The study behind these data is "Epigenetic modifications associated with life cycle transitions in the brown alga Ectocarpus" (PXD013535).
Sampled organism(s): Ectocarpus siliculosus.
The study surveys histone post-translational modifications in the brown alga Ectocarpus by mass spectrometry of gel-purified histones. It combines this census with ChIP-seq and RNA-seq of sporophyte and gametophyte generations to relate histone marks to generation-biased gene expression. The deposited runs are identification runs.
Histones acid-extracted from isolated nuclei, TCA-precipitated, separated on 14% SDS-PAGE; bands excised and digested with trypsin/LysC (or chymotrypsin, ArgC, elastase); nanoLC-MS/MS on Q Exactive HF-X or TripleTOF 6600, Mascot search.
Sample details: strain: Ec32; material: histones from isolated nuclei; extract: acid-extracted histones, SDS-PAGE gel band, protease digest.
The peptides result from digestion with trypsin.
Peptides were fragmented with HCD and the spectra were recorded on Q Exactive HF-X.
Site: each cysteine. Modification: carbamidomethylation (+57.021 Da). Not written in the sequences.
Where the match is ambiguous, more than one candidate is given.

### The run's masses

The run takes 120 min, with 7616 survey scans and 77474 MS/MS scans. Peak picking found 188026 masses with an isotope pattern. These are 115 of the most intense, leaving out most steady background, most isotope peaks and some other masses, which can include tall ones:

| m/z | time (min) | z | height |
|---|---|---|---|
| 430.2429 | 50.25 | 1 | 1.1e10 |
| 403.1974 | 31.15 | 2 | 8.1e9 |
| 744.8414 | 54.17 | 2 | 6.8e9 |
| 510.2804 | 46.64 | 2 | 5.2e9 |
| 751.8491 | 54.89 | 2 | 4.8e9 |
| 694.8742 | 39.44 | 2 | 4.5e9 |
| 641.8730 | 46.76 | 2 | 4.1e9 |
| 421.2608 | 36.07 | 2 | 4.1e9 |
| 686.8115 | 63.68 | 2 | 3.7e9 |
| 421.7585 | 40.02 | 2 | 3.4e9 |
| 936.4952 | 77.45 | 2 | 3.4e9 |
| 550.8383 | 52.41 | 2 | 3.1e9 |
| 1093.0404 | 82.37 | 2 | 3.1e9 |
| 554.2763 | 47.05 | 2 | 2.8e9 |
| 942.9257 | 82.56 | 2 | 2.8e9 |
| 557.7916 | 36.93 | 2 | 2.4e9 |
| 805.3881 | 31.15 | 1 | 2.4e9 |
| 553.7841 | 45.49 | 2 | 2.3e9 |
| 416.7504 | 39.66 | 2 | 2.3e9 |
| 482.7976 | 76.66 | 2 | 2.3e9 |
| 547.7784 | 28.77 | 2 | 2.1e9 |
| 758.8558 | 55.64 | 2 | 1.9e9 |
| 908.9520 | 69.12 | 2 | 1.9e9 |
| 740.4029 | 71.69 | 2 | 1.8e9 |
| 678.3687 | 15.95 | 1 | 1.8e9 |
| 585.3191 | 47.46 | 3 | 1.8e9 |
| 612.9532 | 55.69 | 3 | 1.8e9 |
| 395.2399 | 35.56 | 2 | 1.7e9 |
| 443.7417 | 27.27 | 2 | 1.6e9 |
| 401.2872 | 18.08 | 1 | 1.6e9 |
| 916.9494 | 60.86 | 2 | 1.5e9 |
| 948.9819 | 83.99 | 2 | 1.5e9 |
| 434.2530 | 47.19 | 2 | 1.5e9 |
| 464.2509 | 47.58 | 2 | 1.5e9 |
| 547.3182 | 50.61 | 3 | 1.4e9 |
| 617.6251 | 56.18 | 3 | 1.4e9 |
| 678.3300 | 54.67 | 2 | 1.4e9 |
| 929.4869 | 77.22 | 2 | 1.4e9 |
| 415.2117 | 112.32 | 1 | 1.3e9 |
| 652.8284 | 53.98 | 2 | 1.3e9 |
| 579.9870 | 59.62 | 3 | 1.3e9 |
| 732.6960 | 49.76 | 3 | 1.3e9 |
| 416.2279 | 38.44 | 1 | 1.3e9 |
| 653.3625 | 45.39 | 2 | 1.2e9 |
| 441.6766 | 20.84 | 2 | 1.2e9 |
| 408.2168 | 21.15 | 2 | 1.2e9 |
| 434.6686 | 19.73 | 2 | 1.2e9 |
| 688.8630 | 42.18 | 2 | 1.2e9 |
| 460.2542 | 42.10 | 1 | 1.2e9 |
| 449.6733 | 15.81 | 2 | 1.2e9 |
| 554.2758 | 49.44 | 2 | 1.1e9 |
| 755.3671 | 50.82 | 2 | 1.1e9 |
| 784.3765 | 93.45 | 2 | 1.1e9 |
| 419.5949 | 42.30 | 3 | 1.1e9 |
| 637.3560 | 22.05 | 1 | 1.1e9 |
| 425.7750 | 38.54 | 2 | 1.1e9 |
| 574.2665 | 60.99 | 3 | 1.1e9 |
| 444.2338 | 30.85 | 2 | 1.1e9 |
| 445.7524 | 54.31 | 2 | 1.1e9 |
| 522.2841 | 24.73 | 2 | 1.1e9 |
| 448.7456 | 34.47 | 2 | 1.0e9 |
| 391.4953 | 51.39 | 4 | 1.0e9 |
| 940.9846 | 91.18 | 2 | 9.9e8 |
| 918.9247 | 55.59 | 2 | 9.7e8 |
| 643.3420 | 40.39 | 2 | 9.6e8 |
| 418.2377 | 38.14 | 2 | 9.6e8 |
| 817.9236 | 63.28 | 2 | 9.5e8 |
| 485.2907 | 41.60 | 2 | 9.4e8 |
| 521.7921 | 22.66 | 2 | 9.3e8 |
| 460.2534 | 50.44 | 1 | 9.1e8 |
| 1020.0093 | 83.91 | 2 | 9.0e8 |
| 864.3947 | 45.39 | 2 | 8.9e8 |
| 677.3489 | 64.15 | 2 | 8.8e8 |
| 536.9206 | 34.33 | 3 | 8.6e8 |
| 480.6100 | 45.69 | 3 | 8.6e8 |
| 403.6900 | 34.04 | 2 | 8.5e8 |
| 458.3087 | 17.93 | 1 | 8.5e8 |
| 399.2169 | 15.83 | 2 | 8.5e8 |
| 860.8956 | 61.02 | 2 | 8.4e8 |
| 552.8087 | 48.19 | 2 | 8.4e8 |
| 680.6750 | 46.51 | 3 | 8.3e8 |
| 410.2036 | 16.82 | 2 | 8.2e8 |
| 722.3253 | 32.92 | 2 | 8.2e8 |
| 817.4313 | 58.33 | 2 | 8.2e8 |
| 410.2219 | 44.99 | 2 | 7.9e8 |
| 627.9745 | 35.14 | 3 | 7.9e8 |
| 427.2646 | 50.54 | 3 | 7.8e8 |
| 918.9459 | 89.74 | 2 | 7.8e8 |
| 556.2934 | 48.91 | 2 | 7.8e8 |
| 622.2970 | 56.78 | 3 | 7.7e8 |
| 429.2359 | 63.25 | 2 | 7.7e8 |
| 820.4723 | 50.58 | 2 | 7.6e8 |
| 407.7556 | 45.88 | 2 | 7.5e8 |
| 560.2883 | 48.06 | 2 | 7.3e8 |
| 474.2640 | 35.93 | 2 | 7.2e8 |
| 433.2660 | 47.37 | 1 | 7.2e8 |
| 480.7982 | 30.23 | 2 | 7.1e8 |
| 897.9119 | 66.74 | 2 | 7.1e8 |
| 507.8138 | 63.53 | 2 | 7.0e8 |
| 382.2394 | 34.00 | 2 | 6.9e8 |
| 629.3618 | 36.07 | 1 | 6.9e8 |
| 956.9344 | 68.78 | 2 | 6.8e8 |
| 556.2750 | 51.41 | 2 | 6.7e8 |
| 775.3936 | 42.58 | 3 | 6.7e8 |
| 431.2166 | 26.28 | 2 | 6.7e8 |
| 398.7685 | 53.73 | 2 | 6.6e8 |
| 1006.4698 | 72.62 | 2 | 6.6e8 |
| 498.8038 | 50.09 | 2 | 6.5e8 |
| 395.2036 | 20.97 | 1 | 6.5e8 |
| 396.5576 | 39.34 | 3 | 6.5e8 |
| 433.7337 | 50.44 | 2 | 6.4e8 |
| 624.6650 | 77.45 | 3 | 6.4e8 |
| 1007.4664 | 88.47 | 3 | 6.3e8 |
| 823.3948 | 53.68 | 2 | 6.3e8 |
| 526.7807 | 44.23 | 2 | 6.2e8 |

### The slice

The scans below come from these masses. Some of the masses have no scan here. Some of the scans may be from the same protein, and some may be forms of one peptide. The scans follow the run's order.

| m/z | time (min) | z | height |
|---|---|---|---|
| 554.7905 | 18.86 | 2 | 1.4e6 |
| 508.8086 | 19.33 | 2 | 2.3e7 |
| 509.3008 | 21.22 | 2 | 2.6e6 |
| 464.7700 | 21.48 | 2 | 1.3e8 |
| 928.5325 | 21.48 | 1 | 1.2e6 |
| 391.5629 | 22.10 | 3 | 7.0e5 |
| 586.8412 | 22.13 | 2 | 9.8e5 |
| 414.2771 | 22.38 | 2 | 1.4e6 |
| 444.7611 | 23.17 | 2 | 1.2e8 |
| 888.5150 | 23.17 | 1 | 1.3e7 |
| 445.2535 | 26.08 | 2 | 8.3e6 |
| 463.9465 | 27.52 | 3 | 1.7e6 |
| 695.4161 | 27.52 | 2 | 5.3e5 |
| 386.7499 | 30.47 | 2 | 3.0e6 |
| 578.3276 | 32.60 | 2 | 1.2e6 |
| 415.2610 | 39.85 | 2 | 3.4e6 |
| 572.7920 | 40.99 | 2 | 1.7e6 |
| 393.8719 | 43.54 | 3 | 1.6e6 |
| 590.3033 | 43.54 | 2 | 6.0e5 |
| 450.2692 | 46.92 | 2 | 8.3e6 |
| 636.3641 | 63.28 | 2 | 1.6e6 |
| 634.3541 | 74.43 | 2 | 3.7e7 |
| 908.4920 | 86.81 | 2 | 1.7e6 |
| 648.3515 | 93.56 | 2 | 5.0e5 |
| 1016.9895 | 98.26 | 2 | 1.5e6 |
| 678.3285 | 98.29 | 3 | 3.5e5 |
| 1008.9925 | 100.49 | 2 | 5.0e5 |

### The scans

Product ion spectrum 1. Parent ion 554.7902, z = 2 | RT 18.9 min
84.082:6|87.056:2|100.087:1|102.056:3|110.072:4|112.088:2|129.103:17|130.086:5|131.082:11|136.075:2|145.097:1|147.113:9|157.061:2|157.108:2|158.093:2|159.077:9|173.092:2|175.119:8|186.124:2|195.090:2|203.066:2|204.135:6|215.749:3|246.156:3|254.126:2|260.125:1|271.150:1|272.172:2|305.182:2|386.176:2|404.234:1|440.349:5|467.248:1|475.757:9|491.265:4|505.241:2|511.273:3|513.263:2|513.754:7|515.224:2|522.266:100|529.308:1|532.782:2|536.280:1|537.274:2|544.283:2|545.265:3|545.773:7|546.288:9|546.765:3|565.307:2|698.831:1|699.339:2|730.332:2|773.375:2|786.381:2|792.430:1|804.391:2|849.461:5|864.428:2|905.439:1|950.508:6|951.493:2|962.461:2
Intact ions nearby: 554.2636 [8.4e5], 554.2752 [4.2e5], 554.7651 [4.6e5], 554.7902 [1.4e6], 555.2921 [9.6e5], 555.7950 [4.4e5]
Putative peptide: SATGARPYTGK (prob. 0.99)
Peak annotations:
147.11	y1
204.14	y2
305.18	y3
565.31	y5
792.43	y7
849.46	y8
950.51	y9
475.76	y9 2+
511.27	y10 2+
159.08	b2
260.13	b3
544.28	b6
804.39	b8
905.44	b9
962.46	b10
129.10	y1-H2O
130.09	y1-NH3
186.12	y2-H2O
467.25	y9-NH3 2+
786.38	b8-H2O
131.08	a2
546.29	precursor-NH3 2+
84.08	Imm-K-NH3
112.09	Imm-R-NH3
136.08	Imm-Y

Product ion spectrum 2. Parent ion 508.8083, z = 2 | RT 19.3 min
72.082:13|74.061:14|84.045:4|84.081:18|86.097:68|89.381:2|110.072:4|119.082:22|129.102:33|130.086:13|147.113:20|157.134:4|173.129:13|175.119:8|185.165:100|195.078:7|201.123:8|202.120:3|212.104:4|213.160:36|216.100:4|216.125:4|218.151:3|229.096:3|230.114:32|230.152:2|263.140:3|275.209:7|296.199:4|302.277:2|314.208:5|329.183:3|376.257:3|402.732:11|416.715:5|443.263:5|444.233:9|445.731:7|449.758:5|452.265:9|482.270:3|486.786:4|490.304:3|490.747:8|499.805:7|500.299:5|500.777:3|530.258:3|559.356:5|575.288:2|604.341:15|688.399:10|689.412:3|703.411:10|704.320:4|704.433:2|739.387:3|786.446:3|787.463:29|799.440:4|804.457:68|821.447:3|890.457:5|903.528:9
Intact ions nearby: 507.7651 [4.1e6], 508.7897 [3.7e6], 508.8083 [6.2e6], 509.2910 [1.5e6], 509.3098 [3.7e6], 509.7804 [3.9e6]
Putative peptide: IVTVNNTKK (prob. 0.99)
Peak annotations:
147.11	y1
275.21	y2
376.26	y3
490.30	y4
604.34	y5
703.41	y6
804.46	y7
402.73	y7 2+
903.53	y8
452.27	y8 2+
213.16	b2
314.21	b3
129.10	y1-H2O
130.09	y1-NH3
786.45	y7-H2O
443.26	y8-H2O 2+
296.20	b3-H2O
185.17	a2
499.81	precursor-H2O 2+
500.30	precursor-NH3 2+
173.13	internal VT-CO
201.12	internal VT
216.10	internal NT
229.10	internal NN
230.15	internal TK
72.08	Imm-V
74.06	Imm-T
84.08	Imm-K-NH3
86.10	Imm-L/I

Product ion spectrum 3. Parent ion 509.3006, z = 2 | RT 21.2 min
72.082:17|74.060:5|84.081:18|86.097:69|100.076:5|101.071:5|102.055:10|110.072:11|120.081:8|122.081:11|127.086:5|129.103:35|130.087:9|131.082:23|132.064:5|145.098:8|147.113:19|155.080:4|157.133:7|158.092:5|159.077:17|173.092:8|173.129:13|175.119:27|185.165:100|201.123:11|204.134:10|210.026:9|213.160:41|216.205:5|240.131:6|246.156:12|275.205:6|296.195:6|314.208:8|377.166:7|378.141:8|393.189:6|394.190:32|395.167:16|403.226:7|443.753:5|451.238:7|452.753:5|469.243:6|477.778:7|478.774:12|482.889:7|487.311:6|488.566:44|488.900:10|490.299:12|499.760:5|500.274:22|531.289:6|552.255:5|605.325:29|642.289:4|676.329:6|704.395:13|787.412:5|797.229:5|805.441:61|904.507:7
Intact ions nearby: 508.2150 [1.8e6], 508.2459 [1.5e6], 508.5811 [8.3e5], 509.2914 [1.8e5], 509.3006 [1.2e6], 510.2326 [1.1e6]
Against scan 2, this peptide measures about 0.98 Da heavier. Shared peaks include that scan's b2, b3, y1, y2 and y4. Moved by the same mass, divided by the ion's charge: scan 2's y5 to 605.33, y6 to 704.40, y7 to 805.44, y7 2+ to 403.23, y8 to 904.51.
Putative peptide: IVTVN(+0.98)NTKK (prob. 0.95)
Peak annotations:
147.11	y1
275.21	y2
490.30	y4
605.33	y5
704.40	y6
805.44	y7
403.23	y7 2+
904.51	y8
213.16	b2
314.21	b3
129.10	y1-H2O
130.09	y1-NH3
443.75	y8-H2O 2+
296.20	b3-H2O
185.17	a2
173.13	internal VT-CO
201.12	internal VT
72.08	Imm-V
74.06	Imm-T
84.08	Imm-K-NH3
86.10	Imm-L/I

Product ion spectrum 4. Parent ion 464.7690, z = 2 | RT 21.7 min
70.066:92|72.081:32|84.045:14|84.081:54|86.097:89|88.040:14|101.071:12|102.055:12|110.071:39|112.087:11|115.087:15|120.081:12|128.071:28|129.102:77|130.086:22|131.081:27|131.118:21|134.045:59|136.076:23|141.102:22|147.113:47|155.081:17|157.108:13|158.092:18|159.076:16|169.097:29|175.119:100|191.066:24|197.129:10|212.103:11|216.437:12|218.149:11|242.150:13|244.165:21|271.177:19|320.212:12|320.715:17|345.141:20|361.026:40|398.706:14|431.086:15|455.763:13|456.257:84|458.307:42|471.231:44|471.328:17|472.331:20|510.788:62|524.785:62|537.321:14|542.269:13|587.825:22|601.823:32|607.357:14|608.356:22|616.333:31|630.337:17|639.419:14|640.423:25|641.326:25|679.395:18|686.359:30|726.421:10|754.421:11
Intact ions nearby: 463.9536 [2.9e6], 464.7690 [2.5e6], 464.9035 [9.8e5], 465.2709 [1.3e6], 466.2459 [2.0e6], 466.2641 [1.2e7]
Putative peptide: RAQDAVLR (prob. 0.98)
Peak annotations:
175.12	y1
458.31	y4
471.23	b4
542.27	b5
754.42	b7
157.11	y1-H2O
158.09	y1-NH3
271.18	y2-NH3
726.42	a7
455.76	precursor-H2O 2+
456.26	precursor-NH3 2+
72.08	Imm-V
84.05	Imm-Q-NH3
86.10	Imm-L/I
88.04	Imm-D
101.07	Imm-Q
112.09	Imm-R-NH3

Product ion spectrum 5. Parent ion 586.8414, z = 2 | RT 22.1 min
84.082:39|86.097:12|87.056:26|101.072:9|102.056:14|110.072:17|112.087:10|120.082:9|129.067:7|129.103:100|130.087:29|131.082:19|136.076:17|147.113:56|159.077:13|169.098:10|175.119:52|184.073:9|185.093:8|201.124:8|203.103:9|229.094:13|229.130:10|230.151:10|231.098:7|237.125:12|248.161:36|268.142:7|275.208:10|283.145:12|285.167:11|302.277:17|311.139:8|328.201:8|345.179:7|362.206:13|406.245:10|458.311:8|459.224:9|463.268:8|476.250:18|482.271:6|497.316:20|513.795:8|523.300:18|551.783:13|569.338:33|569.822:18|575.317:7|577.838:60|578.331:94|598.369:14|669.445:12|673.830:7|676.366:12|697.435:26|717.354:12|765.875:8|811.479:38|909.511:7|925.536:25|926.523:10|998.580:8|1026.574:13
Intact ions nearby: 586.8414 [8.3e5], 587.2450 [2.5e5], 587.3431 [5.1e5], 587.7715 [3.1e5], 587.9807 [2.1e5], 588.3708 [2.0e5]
Putative peptide: QRIVTVNNTK (prob. 0.99)
Peak annotations:
147.11	y1
248.16	y2
362.21	y3
476.25	y4
575.32	y5
676.37	y6
285.17	b2
497.32	b4
598.37	b5
697.44	b6
811.48	b7
406.25	b7 2+
925.54	b8
463.27	b8 2+
1026.57	b9
513.80	b9 2+
129.10	y1-H2O
130.09	y1-NH3
230.15	y2-H2O
345.18	y3-NH3
459.22	y4-NH3
268.14	b2-NH3
101.07	a1
669.45	a6
998.58	a9
577.84	precursor-H2O 2+
578.33	precursor-NH3 2+
201.12	internal VT
229.09	internal NN
84.08	Imm-K-NH3
86.10	Imm-L/I
87.06	Imm-N
112.09	Imm-R-NH3

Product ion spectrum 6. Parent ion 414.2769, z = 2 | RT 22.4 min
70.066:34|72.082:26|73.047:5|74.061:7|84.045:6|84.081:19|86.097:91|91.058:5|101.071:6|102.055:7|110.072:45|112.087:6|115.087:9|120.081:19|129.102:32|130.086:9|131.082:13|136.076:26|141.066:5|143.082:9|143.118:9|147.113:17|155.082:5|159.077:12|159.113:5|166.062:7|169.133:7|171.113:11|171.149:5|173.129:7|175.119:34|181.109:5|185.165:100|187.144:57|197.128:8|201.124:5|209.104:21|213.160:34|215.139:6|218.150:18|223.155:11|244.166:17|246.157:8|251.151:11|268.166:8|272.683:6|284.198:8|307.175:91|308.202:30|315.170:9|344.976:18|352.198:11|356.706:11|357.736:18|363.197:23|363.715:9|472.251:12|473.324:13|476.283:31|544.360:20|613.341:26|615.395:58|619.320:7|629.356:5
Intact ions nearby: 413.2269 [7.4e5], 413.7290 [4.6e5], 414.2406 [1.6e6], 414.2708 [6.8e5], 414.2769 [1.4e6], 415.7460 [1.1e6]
Putative peptide: LVAAAKVR (prob. 0.65) or none of these (prob. 0.35)
Peak annotations:
175.12	y1
473.32	y4
544.36	y5
272.68	y5 2+
615.40	y6
308.20	y6 2+
357.74	y7 2+
213.16	b2
284.20	b3
185.17	a2
72.08	Imm-V
84.08	Imm-K-NH3
86.10	Imm-L/I
112.09	Imm-R-NH3

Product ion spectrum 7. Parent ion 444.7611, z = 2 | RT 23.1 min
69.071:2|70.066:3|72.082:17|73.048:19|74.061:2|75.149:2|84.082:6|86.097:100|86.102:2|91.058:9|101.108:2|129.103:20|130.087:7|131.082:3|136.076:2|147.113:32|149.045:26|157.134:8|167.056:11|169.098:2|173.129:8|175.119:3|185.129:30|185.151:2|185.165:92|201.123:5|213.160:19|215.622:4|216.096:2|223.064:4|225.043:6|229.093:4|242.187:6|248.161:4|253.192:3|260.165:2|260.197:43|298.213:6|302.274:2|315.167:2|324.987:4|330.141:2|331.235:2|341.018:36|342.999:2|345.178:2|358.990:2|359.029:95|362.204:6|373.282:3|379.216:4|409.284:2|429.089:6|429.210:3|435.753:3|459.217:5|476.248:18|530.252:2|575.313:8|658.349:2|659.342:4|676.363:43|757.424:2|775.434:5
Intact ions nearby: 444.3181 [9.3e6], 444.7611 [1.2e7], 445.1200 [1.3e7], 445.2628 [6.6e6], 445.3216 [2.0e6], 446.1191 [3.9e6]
Relative to scan 2, this peptide measures about 128.09 Da lighter. Shared peaks include scan 2's b2 and y1. Moved by the same mass: that scan's y3 to 248.16 (y2 here), y4 to 362.20 (y3 here), y5 to 476.25 (y4 here), y6 to 575.31 (y5 here), y7 to 676.36 (y6 here).
Putative peptide: IVTVNNTK (prob. 0.99)
Peak annotations:
147.11	y1
248.16	y2
362.20	y3
476.25	y4
575.31	y5
676.36	y6
775.43	y7
213.16	b2
129.10	y1-H2O
130.09	y1-NH3
345.18	y3-NH3
459.22	y4-NH3
658.35	y6-H2O
659.34	y6-NH3
757.42	y7-H2O
379.22	y7-H2O 2+
185.17	a2
435.75	precursor-H2O 2+
173.13	internal VT-CO
201.12	internal VT
216.10	internal NT
229.09	internal NN
315.17	internal TVN
330.14	internal NNT
429.21	internal TVNN
72.08	Imm-V
74.06	Imm-T
84.08	Imm-K-NH3
86.10	Imm-L/I
101.11	Imm-K

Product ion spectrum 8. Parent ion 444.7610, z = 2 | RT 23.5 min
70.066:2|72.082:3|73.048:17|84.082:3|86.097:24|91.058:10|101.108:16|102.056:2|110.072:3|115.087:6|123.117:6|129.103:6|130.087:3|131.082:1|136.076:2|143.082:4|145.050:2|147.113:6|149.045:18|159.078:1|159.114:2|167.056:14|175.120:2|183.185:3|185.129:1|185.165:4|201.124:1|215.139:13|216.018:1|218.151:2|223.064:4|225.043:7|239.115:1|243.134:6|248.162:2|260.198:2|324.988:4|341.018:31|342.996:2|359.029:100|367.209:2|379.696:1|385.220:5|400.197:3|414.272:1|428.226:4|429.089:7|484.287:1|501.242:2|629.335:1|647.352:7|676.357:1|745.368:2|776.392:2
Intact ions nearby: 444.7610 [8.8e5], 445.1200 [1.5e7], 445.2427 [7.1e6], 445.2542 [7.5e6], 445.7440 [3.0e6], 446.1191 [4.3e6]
Same precursor as scan 7 and at about the same time. Shared peaks include that scan's y1, y2 and y6.
Putative peptide: IVTVNNTK (prob. 0.90)
Peak annotations:
147.11	y1
248.16	y2
676.36	y6
129.10	y1-H2O
130.09	y1-NH3
185.17	a2
72.08	Imm-V
84.08	Imm-K-NH3
86.10	Imm-L/I
101.11	Imm-K

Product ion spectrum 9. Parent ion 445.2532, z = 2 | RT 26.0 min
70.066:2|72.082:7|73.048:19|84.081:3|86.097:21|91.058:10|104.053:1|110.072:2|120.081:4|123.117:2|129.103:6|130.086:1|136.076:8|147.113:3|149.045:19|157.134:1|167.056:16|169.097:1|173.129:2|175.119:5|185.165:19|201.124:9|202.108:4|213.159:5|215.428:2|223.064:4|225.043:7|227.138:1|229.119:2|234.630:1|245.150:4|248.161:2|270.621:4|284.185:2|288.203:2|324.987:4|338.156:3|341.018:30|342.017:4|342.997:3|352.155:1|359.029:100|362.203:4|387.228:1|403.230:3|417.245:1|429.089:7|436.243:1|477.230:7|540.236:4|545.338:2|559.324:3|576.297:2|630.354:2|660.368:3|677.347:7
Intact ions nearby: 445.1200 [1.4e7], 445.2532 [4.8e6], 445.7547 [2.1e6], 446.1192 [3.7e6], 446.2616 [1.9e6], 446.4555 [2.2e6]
Compared with scan 7, this peptide measures about 0.98 Da heavier. Recurring here: that scan's b2, y1, y2 and y3. Shifted by that mass: scan 7's y4 to 477.23, y5 to 576.30, y6 to 677.35.
Putative peptide: IVTVN(+0.98)NTK (prob. 0.90)
Peak annotations:
147.11	y1
248.16	y2
362.20	y3
477.23	y4
576.30	y5
677.35	y6
213.16	b2
129.10	y1-H2O
130.09	y1-NH3
185.17	a2
436.24	precursor-H2O 2+
72.08	Imm-V
84.08	Imm-K-NH3
86.10	Imm-L/I

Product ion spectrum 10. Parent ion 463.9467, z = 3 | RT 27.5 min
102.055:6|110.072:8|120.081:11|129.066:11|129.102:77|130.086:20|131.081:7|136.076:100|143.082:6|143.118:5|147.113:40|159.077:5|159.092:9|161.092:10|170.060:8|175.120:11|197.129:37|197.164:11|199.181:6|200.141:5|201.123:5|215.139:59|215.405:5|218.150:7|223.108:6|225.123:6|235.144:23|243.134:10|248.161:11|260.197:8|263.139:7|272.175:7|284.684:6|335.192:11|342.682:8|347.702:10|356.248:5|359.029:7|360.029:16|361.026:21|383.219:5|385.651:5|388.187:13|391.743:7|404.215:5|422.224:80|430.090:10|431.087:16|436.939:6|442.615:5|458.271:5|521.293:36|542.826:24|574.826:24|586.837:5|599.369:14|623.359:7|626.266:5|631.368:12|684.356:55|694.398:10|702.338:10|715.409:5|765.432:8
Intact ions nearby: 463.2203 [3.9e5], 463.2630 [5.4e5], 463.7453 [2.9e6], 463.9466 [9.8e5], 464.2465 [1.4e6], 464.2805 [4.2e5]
Putative peptide: KITTAM(+15.99)RLVAAAK (prob. 0.90)
Peak annotations:
147.11	y1
218.15	y2
574.83	y11 2+
631.37	y12 2+
129.10	y1-H2O
130.09	y1-NH3
200.14	y2-H2O
201.12	y2-NH3
542.83	y11-CH4SO 2+
599.37	y12-CH4SO 2+
442.62	precursor-CH4SO 3+
458.27	precursor-NH3 3+

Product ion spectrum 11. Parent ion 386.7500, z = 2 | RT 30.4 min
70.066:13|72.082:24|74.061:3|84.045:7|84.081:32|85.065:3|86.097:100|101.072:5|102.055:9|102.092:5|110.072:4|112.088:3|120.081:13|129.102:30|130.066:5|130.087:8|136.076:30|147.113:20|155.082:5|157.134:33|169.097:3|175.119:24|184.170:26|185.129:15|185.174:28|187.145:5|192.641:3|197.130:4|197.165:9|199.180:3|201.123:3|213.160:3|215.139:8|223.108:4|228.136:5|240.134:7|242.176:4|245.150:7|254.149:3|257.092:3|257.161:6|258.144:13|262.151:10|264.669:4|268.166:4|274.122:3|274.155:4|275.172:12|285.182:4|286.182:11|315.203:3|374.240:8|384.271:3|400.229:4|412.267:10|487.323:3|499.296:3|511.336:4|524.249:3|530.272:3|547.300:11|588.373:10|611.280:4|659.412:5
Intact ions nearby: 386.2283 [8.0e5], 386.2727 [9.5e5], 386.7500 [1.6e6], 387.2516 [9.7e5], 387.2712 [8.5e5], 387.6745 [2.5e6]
Putative peptide: LATLVQK (prob. 0.99)
Peak annotations:
147.11	y1
275.17	y2
374.24	y3
487.32	y4
588.37	y5
659.41	y6
185.13	b2
129.10	y1-H2O
130.09	y1-NH3
257.16	y2-H2O
258.14	y2-NH3
268.17	b3-H2O
157.13	a2
72.08	Imm-V
74.06	Imm-T
84.05	Imm-Q-NH3
84.08	Imm-K-NH3
86.10	Imm-L/I
101.07	Imm-Q

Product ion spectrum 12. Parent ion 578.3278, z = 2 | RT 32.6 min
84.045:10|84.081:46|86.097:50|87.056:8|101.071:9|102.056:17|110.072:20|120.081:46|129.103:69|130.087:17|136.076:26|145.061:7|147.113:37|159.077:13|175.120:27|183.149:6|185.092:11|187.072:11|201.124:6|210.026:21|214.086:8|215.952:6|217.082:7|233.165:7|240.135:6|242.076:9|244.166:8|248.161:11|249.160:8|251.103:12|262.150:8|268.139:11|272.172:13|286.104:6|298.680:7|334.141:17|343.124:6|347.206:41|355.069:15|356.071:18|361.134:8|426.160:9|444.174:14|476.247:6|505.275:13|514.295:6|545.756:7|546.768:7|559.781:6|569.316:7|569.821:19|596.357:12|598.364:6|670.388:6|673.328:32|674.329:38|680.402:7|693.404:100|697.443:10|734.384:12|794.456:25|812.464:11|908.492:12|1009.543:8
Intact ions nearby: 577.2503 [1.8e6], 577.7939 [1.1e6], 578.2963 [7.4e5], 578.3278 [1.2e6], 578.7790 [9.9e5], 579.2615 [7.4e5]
Compared with scan 5, this peptide measures about 17.03 Da lighter. The peaks in common include scan 5's y1, y2 and y4. Shifted by that mass: that scan's b2 to 268.14, b6 to 680.40, b7 to 794.46, b8 to 908.49, b9 to 1009.54.
Putative peptide: (-17.03)-QRIVTVNNTK (prob. 0.99)
Peak annotations:
147.11	y1
248.16	y2
476.25	y4
268.14	b2
680.40	b6
794.46	b7
908.49	b8
1009.54	b9
505.28	b9 2+
129.10	y1-H2O
130.09	y1-NH3
514.30	y9-NH3 2+
84.05	a1
569.82	precursor-NH3 2+
84.08	Imm-K-NH3
86.10	Imm-L/I
87.06	Imm-N
101.07	Imm-Q

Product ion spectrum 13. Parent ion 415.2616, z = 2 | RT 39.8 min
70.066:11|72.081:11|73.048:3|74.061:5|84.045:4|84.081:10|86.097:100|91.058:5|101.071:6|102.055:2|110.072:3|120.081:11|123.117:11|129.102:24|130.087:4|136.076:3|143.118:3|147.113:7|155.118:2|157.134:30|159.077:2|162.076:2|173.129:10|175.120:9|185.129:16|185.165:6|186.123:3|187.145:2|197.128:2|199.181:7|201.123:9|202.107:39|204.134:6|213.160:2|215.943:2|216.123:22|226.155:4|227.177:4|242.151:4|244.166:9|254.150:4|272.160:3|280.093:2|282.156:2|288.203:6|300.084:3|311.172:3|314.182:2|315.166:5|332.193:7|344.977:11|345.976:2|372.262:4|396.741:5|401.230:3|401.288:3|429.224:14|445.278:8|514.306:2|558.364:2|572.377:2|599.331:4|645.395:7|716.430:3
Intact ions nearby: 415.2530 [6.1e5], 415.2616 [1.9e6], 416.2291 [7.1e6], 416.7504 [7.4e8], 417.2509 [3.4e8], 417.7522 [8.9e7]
Putative peptide: LASILQGK (prob. 0.99)
Peak annotations:
147.11	y1
204.13	y2
332.19	y3
445.28	y4
558.36	y5
645.40	y6
716.43	y7
185.13	b2
272.16	b3
129.10	y1-H2O
130.09	y1-NH3
186.12	y2-H2O
314.18	y3-H2O
315.17	y3-NH3
254.15	b3-H2O
157.13	a2
244.17	a3
159.08	internal AS
173.13	internal SI-CO
199.18	internal IL-CO
201.12	internal SI
227.18	internal IL
242.15	internal LQ
84.05	Imm-Q-NH3
84.08	Imm-K-NH3
86.10	Imm-L/I
101.07	Imm-Q

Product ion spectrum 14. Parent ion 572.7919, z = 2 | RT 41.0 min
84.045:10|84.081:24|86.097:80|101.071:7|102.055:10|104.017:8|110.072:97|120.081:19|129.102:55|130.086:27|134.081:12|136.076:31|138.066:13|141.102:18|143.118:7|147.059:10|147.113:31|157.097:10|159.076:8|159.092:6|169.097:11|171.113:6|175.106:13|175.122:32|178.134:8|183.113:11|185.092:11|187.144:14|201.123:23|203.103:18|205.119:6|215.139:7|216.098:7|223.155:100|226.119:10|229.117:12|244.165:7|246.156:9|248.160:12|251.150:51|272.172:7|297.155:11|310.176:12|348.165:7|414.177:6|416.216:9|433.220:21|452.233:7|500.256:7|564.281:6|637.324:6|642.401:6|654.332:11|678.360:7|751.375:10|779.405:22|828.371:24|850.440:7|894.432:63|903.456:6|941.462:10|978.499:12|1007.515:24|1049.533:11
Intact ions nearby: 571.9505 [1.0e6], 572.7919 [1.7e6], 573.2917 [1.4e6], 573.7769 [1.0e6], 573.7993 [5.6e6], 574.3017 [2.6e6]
Putative peptide: HIDTGLGFER (prob. 0.99)
Peak annotations:
175.12	y1
678.36	y6
779.41	y7
894.43	y8
1007.52	y9
251.15	b2
637.32	b6
433.22	y3-H2O
348.17	b3-H2O
223.16	a2
564.28	precursor-NH3 2+
143.12	internal GL-CO
159.08	internal TG
171.11	internal GL
201.12	internal ID-CO
229.12	internal ID
84.05	Imm-E-H2O
86.10	Imm-L/I
102.06	Imm-E
110.07	Imm-H
120.08	Imm-F

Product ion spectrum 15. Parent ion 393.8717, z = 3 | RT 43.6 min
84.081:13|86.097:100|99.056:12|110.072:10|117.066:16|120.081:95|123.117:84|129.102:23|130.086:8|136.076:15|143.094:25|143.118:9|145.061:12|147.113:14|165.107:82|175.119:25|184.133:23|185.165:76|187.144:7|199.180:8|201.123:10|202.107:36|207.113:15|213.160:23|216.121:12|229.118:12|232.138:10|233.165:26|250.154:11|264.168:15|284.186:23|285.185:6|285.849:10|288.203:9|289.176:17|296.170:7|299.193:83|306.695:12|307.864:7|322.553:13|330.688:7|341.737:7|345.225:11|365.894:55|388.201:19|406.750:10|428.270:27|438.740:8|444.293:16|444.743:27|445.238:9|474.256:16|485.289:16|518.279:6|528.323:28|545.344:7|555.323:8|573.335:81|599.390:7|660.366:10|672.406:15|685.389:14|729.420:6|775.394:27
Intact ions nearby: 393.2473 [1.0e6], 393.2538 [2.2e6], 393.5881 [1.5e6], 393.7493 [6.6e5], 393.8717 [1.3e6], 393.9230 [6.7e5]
Putative peptide: GSFLDDEKLR (prob. 0.99)
Peak annotations:
175.12	y1
288.20	y2
545.34	y4
660.37	y5
330.69	y5 2+
775.39	y6
388.20	y6 2+
444.74	y7 2+
518.28	y8 2+
145.06	b2
264.17	y4-H2O 2+
117.07	a2
84.08	Imm-K-NH3
86.10	Imm-L/I
120.08	Imm-F

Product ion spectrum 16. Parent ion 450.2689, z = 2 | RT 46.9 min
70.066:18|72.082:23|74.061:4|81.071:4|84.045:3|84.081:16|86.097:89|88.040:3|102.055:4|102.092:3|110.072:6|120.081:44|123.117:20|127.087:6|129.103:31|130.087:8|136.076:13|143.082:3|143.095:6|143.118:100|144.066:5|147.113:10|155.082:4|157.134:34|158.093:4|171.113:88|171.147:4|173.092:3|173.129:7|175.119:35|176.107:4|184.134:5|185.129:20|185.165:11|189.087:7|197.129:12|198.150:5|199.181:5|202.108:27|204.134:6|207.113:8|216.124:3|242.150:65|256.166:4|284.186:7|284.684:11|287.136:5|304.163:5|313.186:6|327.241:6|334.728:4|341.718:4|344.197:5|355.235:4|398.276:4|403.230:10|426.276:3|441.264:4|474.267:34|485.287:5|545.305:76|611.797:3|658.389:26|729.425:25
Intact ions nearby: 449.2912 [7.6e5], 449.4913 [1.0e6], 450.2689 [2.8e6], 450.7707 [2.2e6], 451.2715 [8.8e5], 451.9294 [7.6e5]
Putative peptide: GLALAAVER (prob. 0.99)
Peak annotations:
175.12	y1
304.16	y2
403.23	y3
474.27	y4
545.31	y5
658.39	y6
729.43	y7
171.11	b2
242.15	b3
355.24	b4
426.28	b5
158.09	y1-NH3
287.14	y2-NH3
143.12	a2
327.24	a4
398.28	a5
441.26	precursor-H2O 2+
143.08	internal AA
157.13	internal LA-CO
185.13	internal LA
256.17	internal ALA
72.08	Imm-V
84.05	Imm-E-H2O
86.10	Imm-L/I
102.06	Imm-E

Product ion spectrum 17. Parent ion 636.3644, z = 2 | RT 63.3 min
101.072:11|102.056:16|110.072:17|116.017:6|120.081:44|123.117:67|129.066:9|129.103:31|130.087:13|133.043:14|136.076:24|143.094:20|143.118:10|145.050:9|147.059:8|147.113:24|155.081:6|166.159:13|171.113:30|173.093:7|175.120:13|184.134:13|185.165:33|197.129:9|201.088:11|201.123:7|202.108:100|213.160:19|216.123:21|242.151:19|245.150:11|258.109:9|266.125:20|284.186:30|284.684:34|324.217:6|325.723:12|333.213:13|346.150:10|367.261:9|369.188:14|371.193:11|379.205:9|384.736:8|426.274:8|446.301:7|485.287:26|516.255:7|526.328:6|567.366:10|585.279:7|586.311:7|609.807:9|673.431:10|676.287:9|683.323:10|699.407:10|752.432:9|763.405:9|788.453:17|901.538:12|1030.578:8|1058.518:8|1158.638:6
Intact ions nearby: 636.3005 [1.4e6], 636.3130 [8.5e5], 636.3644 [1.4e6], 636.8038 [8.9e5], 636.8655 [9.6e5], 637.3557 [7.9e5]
Putative peptide: LGAELDGAVISVK (prob. 0.99)
Peak annotations:
147.11	y1
333.21	y3
446.30	y4
673.43	y7
788.45	y8
901.54	y9
1030.58	y10
1158.64	y12
171.11	b2
242.15	b3
371.19	b4
129.10	y1-H2O
130.09	y1-NH3
143.12	a2
102.06	Imm-E

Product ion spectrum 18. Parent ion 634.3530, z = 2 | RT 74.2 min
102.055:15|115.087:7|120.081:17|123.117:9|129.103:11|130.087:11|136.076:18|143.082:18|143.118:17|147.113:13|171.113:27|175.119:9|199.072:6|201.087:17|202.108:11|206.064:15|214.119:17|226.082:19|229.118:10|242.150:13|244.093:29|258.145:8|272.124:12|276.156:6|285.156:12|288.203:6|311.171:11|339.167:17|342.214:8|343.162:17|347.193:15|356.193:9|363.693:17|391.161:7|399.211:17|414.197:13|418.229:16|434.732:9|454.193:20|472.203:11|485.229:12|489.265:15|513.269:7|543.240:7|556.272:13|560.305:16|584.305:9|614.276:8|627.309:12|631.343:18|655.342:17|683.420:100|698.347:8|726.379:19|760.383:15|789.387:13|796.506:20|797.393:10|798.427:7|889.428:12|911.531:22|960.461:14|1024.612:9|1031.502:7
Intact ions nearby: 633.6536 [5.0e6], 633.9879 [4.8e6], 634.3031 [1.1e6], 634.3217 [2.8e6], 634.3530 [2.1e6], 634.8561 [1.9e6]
Putative peptide: ENLDLPLLNAR (prob. 0.99)
Peak annotations:
175.12	y1
683.42	y6
342.21	y6 2+
796.51	y7
911.53	y8
1024.61	y9
244.09	b2
472.20	b4
226.08	b2-H2O
339.17	b3-H2O
454.19	b4-H2O
102.06	a1
343.16	internal NLD
Probably mixed in: VAAAEAAAAAAAAEEAAAAAEK, 3+, precursor 633.65. Ions: y1 147.11, b2 171.11, b3 242.15, y2 276.16, y3 347.19, y4 418.23, y5 489.27, b6 513.27, y6 560.31, b7 584.31, y7 631.34, b8 655.34, b9 726.38, y8 760.38, y9 889.43, y10 960.46, y11 1031.50

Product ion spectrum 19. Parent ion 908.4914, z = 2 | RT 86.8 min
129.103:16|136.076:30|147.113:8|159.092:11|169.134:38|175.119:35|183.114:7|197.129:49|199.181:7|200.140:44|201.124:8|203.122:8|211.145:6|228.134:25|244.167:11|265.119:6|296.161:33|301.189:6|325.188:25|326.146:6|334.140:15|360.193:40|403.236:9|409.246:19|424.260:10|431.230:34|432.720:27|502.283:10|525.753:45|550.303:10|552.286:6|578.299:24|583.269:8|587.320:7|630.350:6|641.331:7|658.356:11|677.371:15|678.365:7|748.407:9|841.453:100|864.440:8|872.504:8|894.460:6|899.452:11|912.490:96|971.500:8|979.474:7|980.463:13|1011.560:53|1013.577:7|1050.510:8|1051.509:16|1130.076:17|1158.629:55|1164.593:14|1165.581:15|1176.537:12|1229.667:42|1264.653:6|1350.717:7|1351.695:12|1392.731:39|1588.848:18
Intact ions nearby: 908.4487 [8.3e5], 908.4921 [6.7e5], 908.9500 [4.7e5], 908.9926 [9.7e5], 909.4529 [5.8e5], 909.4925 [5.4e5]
Putative peptide: NLPVYAFVAPLEQAQR (prob. 0.99)
Peak annotations:
175.12	y1
841.45	y7
912.49	y8
1011.56	y9
1158.63	y10
1229.67	y11
1392.73	y12
1588.85	y14
228.13	b2
325.19	b3
424.26	b4
587.32	b5
658.36	b6
641.33	b6-NH3
200.14	a2
169.13	internal PV-CO
197.13	internal PV
211.15	internal LP
360.19	internal PVY
431.23	internal PVYA
578.30	internal PVYAF
677.37	internal PVYAFV
136.08	Imm-Y

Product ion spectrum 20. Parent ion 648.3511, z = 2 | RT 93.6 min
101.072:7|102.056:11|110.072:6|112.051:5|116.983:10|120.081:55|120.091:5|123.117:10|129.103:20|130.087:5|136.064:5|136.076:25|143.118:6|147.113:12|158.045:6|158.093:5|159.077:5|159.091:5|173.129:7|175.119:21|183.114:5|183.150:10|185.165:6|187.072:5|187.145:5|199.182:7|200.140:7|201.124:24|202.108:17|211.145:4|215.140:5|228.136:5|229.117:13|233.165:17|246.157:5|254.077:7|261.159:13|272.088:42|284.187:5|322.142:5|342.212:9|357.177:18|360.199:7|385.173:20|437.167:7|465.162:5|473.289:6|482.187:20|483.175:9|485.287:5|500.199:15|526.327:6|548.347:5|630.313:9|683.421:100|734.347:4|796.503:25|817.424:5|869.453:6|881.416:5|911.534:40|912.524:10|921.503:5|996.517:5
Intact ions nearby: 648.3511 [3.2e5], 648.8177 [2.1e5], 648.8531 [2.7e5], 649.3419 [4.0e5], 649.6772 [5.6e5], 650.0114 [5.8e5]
Relative to scan 18, this peptide measures about 28.00 Da heavier. Recurring here: that scan's y1, y6, y6 2+, y7 and y8. Moved by the same mass: that scan's b2 to 272.09, b4 to 500.20.
Putative peptide: (+27.99)-ENLDLPLLNAR (prob. 0.90)
Peak annotations:
175.12	y1
246.16	y2
360.20	y3
683.42	y6
342.21	y6 2+
796.50	y7
911.53	y8
158.05	b1
272.09	b2
385.17	b3
500.20	b4
158.09	y1-NH3
254.08	b2-H2O
482.19	b4-H2O
483.18	b4-NH3
357.18	a3
183.15	internal LP-CO
200.14	internal NL-CO
201.12	internal LD-CO
211.15	internal LP
228.14	internal NL
229.12	internal LD
102.06	Imm-E

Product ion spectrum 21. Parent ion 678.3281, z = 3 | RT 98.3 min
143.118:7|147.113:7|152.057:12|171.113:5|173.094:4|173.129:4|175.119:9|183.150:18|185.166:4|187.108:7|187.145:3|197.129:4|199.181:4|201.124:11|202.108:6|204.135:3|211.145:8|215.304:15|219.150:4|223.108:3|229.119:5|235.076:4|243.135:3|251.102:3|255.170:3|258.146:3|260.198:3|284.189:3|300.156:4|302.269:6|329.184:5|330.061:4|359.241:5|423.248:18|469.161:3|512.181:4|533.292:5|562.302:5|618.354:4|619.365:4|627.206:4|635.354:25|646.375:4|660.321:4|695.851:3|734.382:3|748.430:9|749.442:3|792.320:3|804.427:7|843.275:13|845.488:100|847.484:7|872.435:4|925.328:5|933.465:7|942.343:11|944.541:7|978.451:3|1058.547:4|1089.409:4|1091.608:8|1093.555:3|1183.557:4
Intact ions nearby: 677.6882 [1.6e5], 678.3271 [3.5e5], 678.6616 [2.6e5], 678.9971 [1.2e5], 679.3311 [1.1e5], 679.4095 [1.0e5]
Putative peptide: M(+15.99)SNYDTDVFVPIFEAIR (prob. 0.99)
Peak annotations:
175.12	y1
359.24	y3
635.35	y5
748.43	y6
845.49	y7
423.25	y7 2+
944.54	y8
1091.61	y9
235.08	b2
512.18	b4
627.21	b5
843.28	b7
942.34	b8
1089.41	b9
925.33	b8-NH3
183.15	internal PI-CO
197.13	internal VP
211.15	internal PI

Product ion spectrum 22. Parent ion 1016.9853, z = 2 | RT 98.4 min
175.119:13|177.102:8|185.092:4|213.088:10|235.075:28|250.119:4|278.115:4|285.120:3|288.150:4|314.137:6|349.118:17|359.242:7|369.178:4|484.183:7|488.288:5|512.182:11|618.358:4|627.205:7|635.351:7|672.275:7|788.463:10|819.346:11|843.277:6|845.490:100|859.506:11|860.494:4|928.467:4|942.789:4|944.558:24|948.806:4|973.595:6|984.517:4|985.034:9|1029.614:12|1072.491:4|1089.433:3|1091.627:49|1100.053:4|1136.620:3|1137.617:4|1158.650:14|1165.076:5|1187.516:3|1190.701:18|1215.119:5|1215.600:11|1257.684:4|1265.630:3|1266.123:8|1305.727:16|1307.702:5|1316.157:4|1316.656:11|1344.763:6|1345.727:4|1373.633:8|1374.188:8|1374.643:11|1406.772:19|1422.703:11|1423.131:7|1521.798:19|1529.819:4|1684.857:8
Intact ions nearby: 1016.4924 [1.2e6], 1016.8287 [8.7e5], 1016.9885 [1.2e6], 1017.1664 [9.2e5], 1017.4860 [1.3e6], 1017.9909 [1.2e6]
The same neutral mass as scan 21, in a different charge state and at about the same time. Shared peaks include that scan's b7, b9, y1, y3, y5, y7, y8 and y9.
Putative peptide: M(+15.99)SNYDTDVFVPIFEAIR (prob. 0.99)
Peak annotations:
175.12	y1
359.24	y3
488.29	y4
635.35	y5
845.49	y7
944.56	y8
1091.63	y9
1190.70	y10
1305.73	y11
1406.77	y12
1521.80	y13
1684.86	y14
235.08	b2
349.12	b3
512.18	b4
627.21	b5
843.28	b7
1089.43	b9
285.12	b3-CH4SO
250.12	internal NY-CO
278.12	internal NY

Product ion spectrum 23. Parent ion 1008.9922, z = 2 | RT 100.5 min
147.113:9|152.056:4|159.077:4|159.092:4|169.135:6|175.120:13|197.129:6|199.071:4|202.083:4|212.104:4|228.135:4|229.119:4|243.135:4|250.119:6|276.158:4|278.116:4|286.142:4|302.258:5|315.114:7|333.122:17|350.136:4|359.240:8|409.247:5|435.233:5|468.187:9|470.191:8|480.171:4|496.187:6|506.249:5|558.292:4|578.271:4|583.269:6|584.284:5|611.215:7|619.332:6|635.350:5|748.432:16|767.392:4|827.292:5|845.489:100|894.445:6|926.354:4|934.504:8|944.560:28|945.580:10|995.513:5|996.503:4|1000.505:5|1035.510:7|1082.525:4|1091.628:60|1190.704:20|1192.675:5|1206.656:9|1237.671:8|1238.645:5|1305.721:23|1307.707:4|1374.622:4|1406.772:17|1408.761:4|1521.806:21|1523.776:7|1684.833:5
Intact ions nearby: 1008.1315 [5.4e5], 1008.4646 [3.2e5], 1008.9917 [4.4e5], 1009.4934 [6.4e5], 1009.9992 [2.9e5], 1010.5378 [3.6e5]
Compared with scan 22, this peptide measures about 15.99 Da lighter. Recurring here: scan 22's y5, y7, y8, y9, y10, y11, y12 and y13. Shifted by that mass: that scan's b4 to 496.19, b5 to 611.22, b7 to 827.29.
Putative peptide: MSNYDTDVFVPIFEAIR (prob. 0.99)
Peak annotations:
175.12	y1
359.24	y3
635.35	y5
748.43	y6
845.49	y7
944.56	y8
1091.63	y9
1190.70	y10
1305.72	y11
1406.77	y12
1521.81	y13
333.12	b3
496.19	b4
611.22	b5
827.29	b7
926.35	b8
315.11	b3-H2O
169.14	internal VP-CO
197.13	internal VP
202.08	internal SN
250.12	internal NY-CO
278.12	internal NY
480.17	internal SNYD
558.29	internal PIFEA

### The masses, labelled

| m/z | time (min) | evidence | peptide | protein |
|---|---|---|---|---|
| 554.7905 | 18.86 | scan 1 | SATGARPYTGK | ALARS |
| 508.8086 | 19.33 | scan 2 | IVTVNNTKK | ATP |
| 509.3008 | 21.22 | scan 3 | IVTVN(+0.98)NTKK | ATP |
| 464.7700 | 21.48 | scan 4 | RAQDAVLR | ATP |
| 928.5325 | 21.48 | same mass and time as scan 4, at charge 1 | RAQDAVLR | ATP |
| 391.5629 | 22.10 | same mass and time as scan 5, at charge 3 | QRIVTVNNTK | ATP |
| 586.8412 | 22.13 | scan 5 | QRIVTVNNTK | ATP |
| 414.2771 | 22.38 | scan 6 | LVAAAKVR (uncertain) | ATP, if the peptide is right |
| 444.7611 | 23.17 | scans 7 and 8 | IVTVNNTK | ATP |
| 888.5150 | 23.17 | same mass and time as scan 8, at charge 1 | IVTVNNTK | ATP |
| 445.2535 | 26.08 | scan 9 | IVTVN(+0.98)NTK | ATP |
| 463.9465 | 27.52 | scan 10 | KITTAM(+15.99)RLVAAAK | ATP |
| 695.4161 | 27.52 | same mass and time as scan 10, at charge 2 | KITTAM(+15.99)RLVAAAK | ATP |
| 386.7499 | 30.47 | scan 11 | LATLVQK | ALARS |
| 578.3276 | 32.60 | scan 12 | (-17.03)-QRIVTVNNTK | ATP |
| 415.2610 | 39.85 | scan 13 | LASILQGK | ALARS |
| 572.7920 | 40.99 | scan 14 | HIDTGLGFER | ALARS |
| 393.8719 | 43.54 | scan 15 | GSFLDDEKLR | ALARS |
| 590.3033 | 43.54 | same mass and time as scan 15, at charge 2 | GSFLDDEKLR | ALARS |
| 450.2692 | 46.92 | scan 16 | GLALAAVER | ALARS |
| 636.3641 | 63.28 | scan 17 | LGAELDGAVISVK | ALARS |
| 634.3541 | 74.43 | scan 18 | ENLDLPLLNAR | ATP |
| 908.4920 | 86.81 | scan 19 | NLPVYAFVAPLEQAQR | ALARS |
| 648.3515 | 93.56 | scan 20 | (+27.99)-ENLDLPLLNAR | ATP |
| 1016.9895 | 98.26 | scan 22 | M(+15.99)SNYDTDVFVPIFEAIR | ALARS |
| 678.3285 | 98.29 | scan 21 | M(+15.99)SNYDTDVFVPIFEAIR | ALARS |
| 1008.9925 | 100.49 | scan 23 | MSNYDTDVFVPIFEAIR | ALARS |

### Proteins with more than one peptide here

- Scans 1, 11, 13, 14, 15, 16, 17, 19, 21, 22 and 23: 9 peptides of Alanine--tRNA ligase (ALARS, D7FPP9). These scans cover residues 263-308, 661-670, 698-713, 793-801, 827-839 and 848-854 of its 992 residues.
- Scans 2, 3, 4, 5, 7, 8, 9, 10, 12, 18 and 20: 6 peptides of ATP synthase gamma chain, chloroplastic (ATP, D8LBF0). These scans cover residues 64-86, 89-96 and 118-128 of its 376 residues. Scan 6 may belong here too.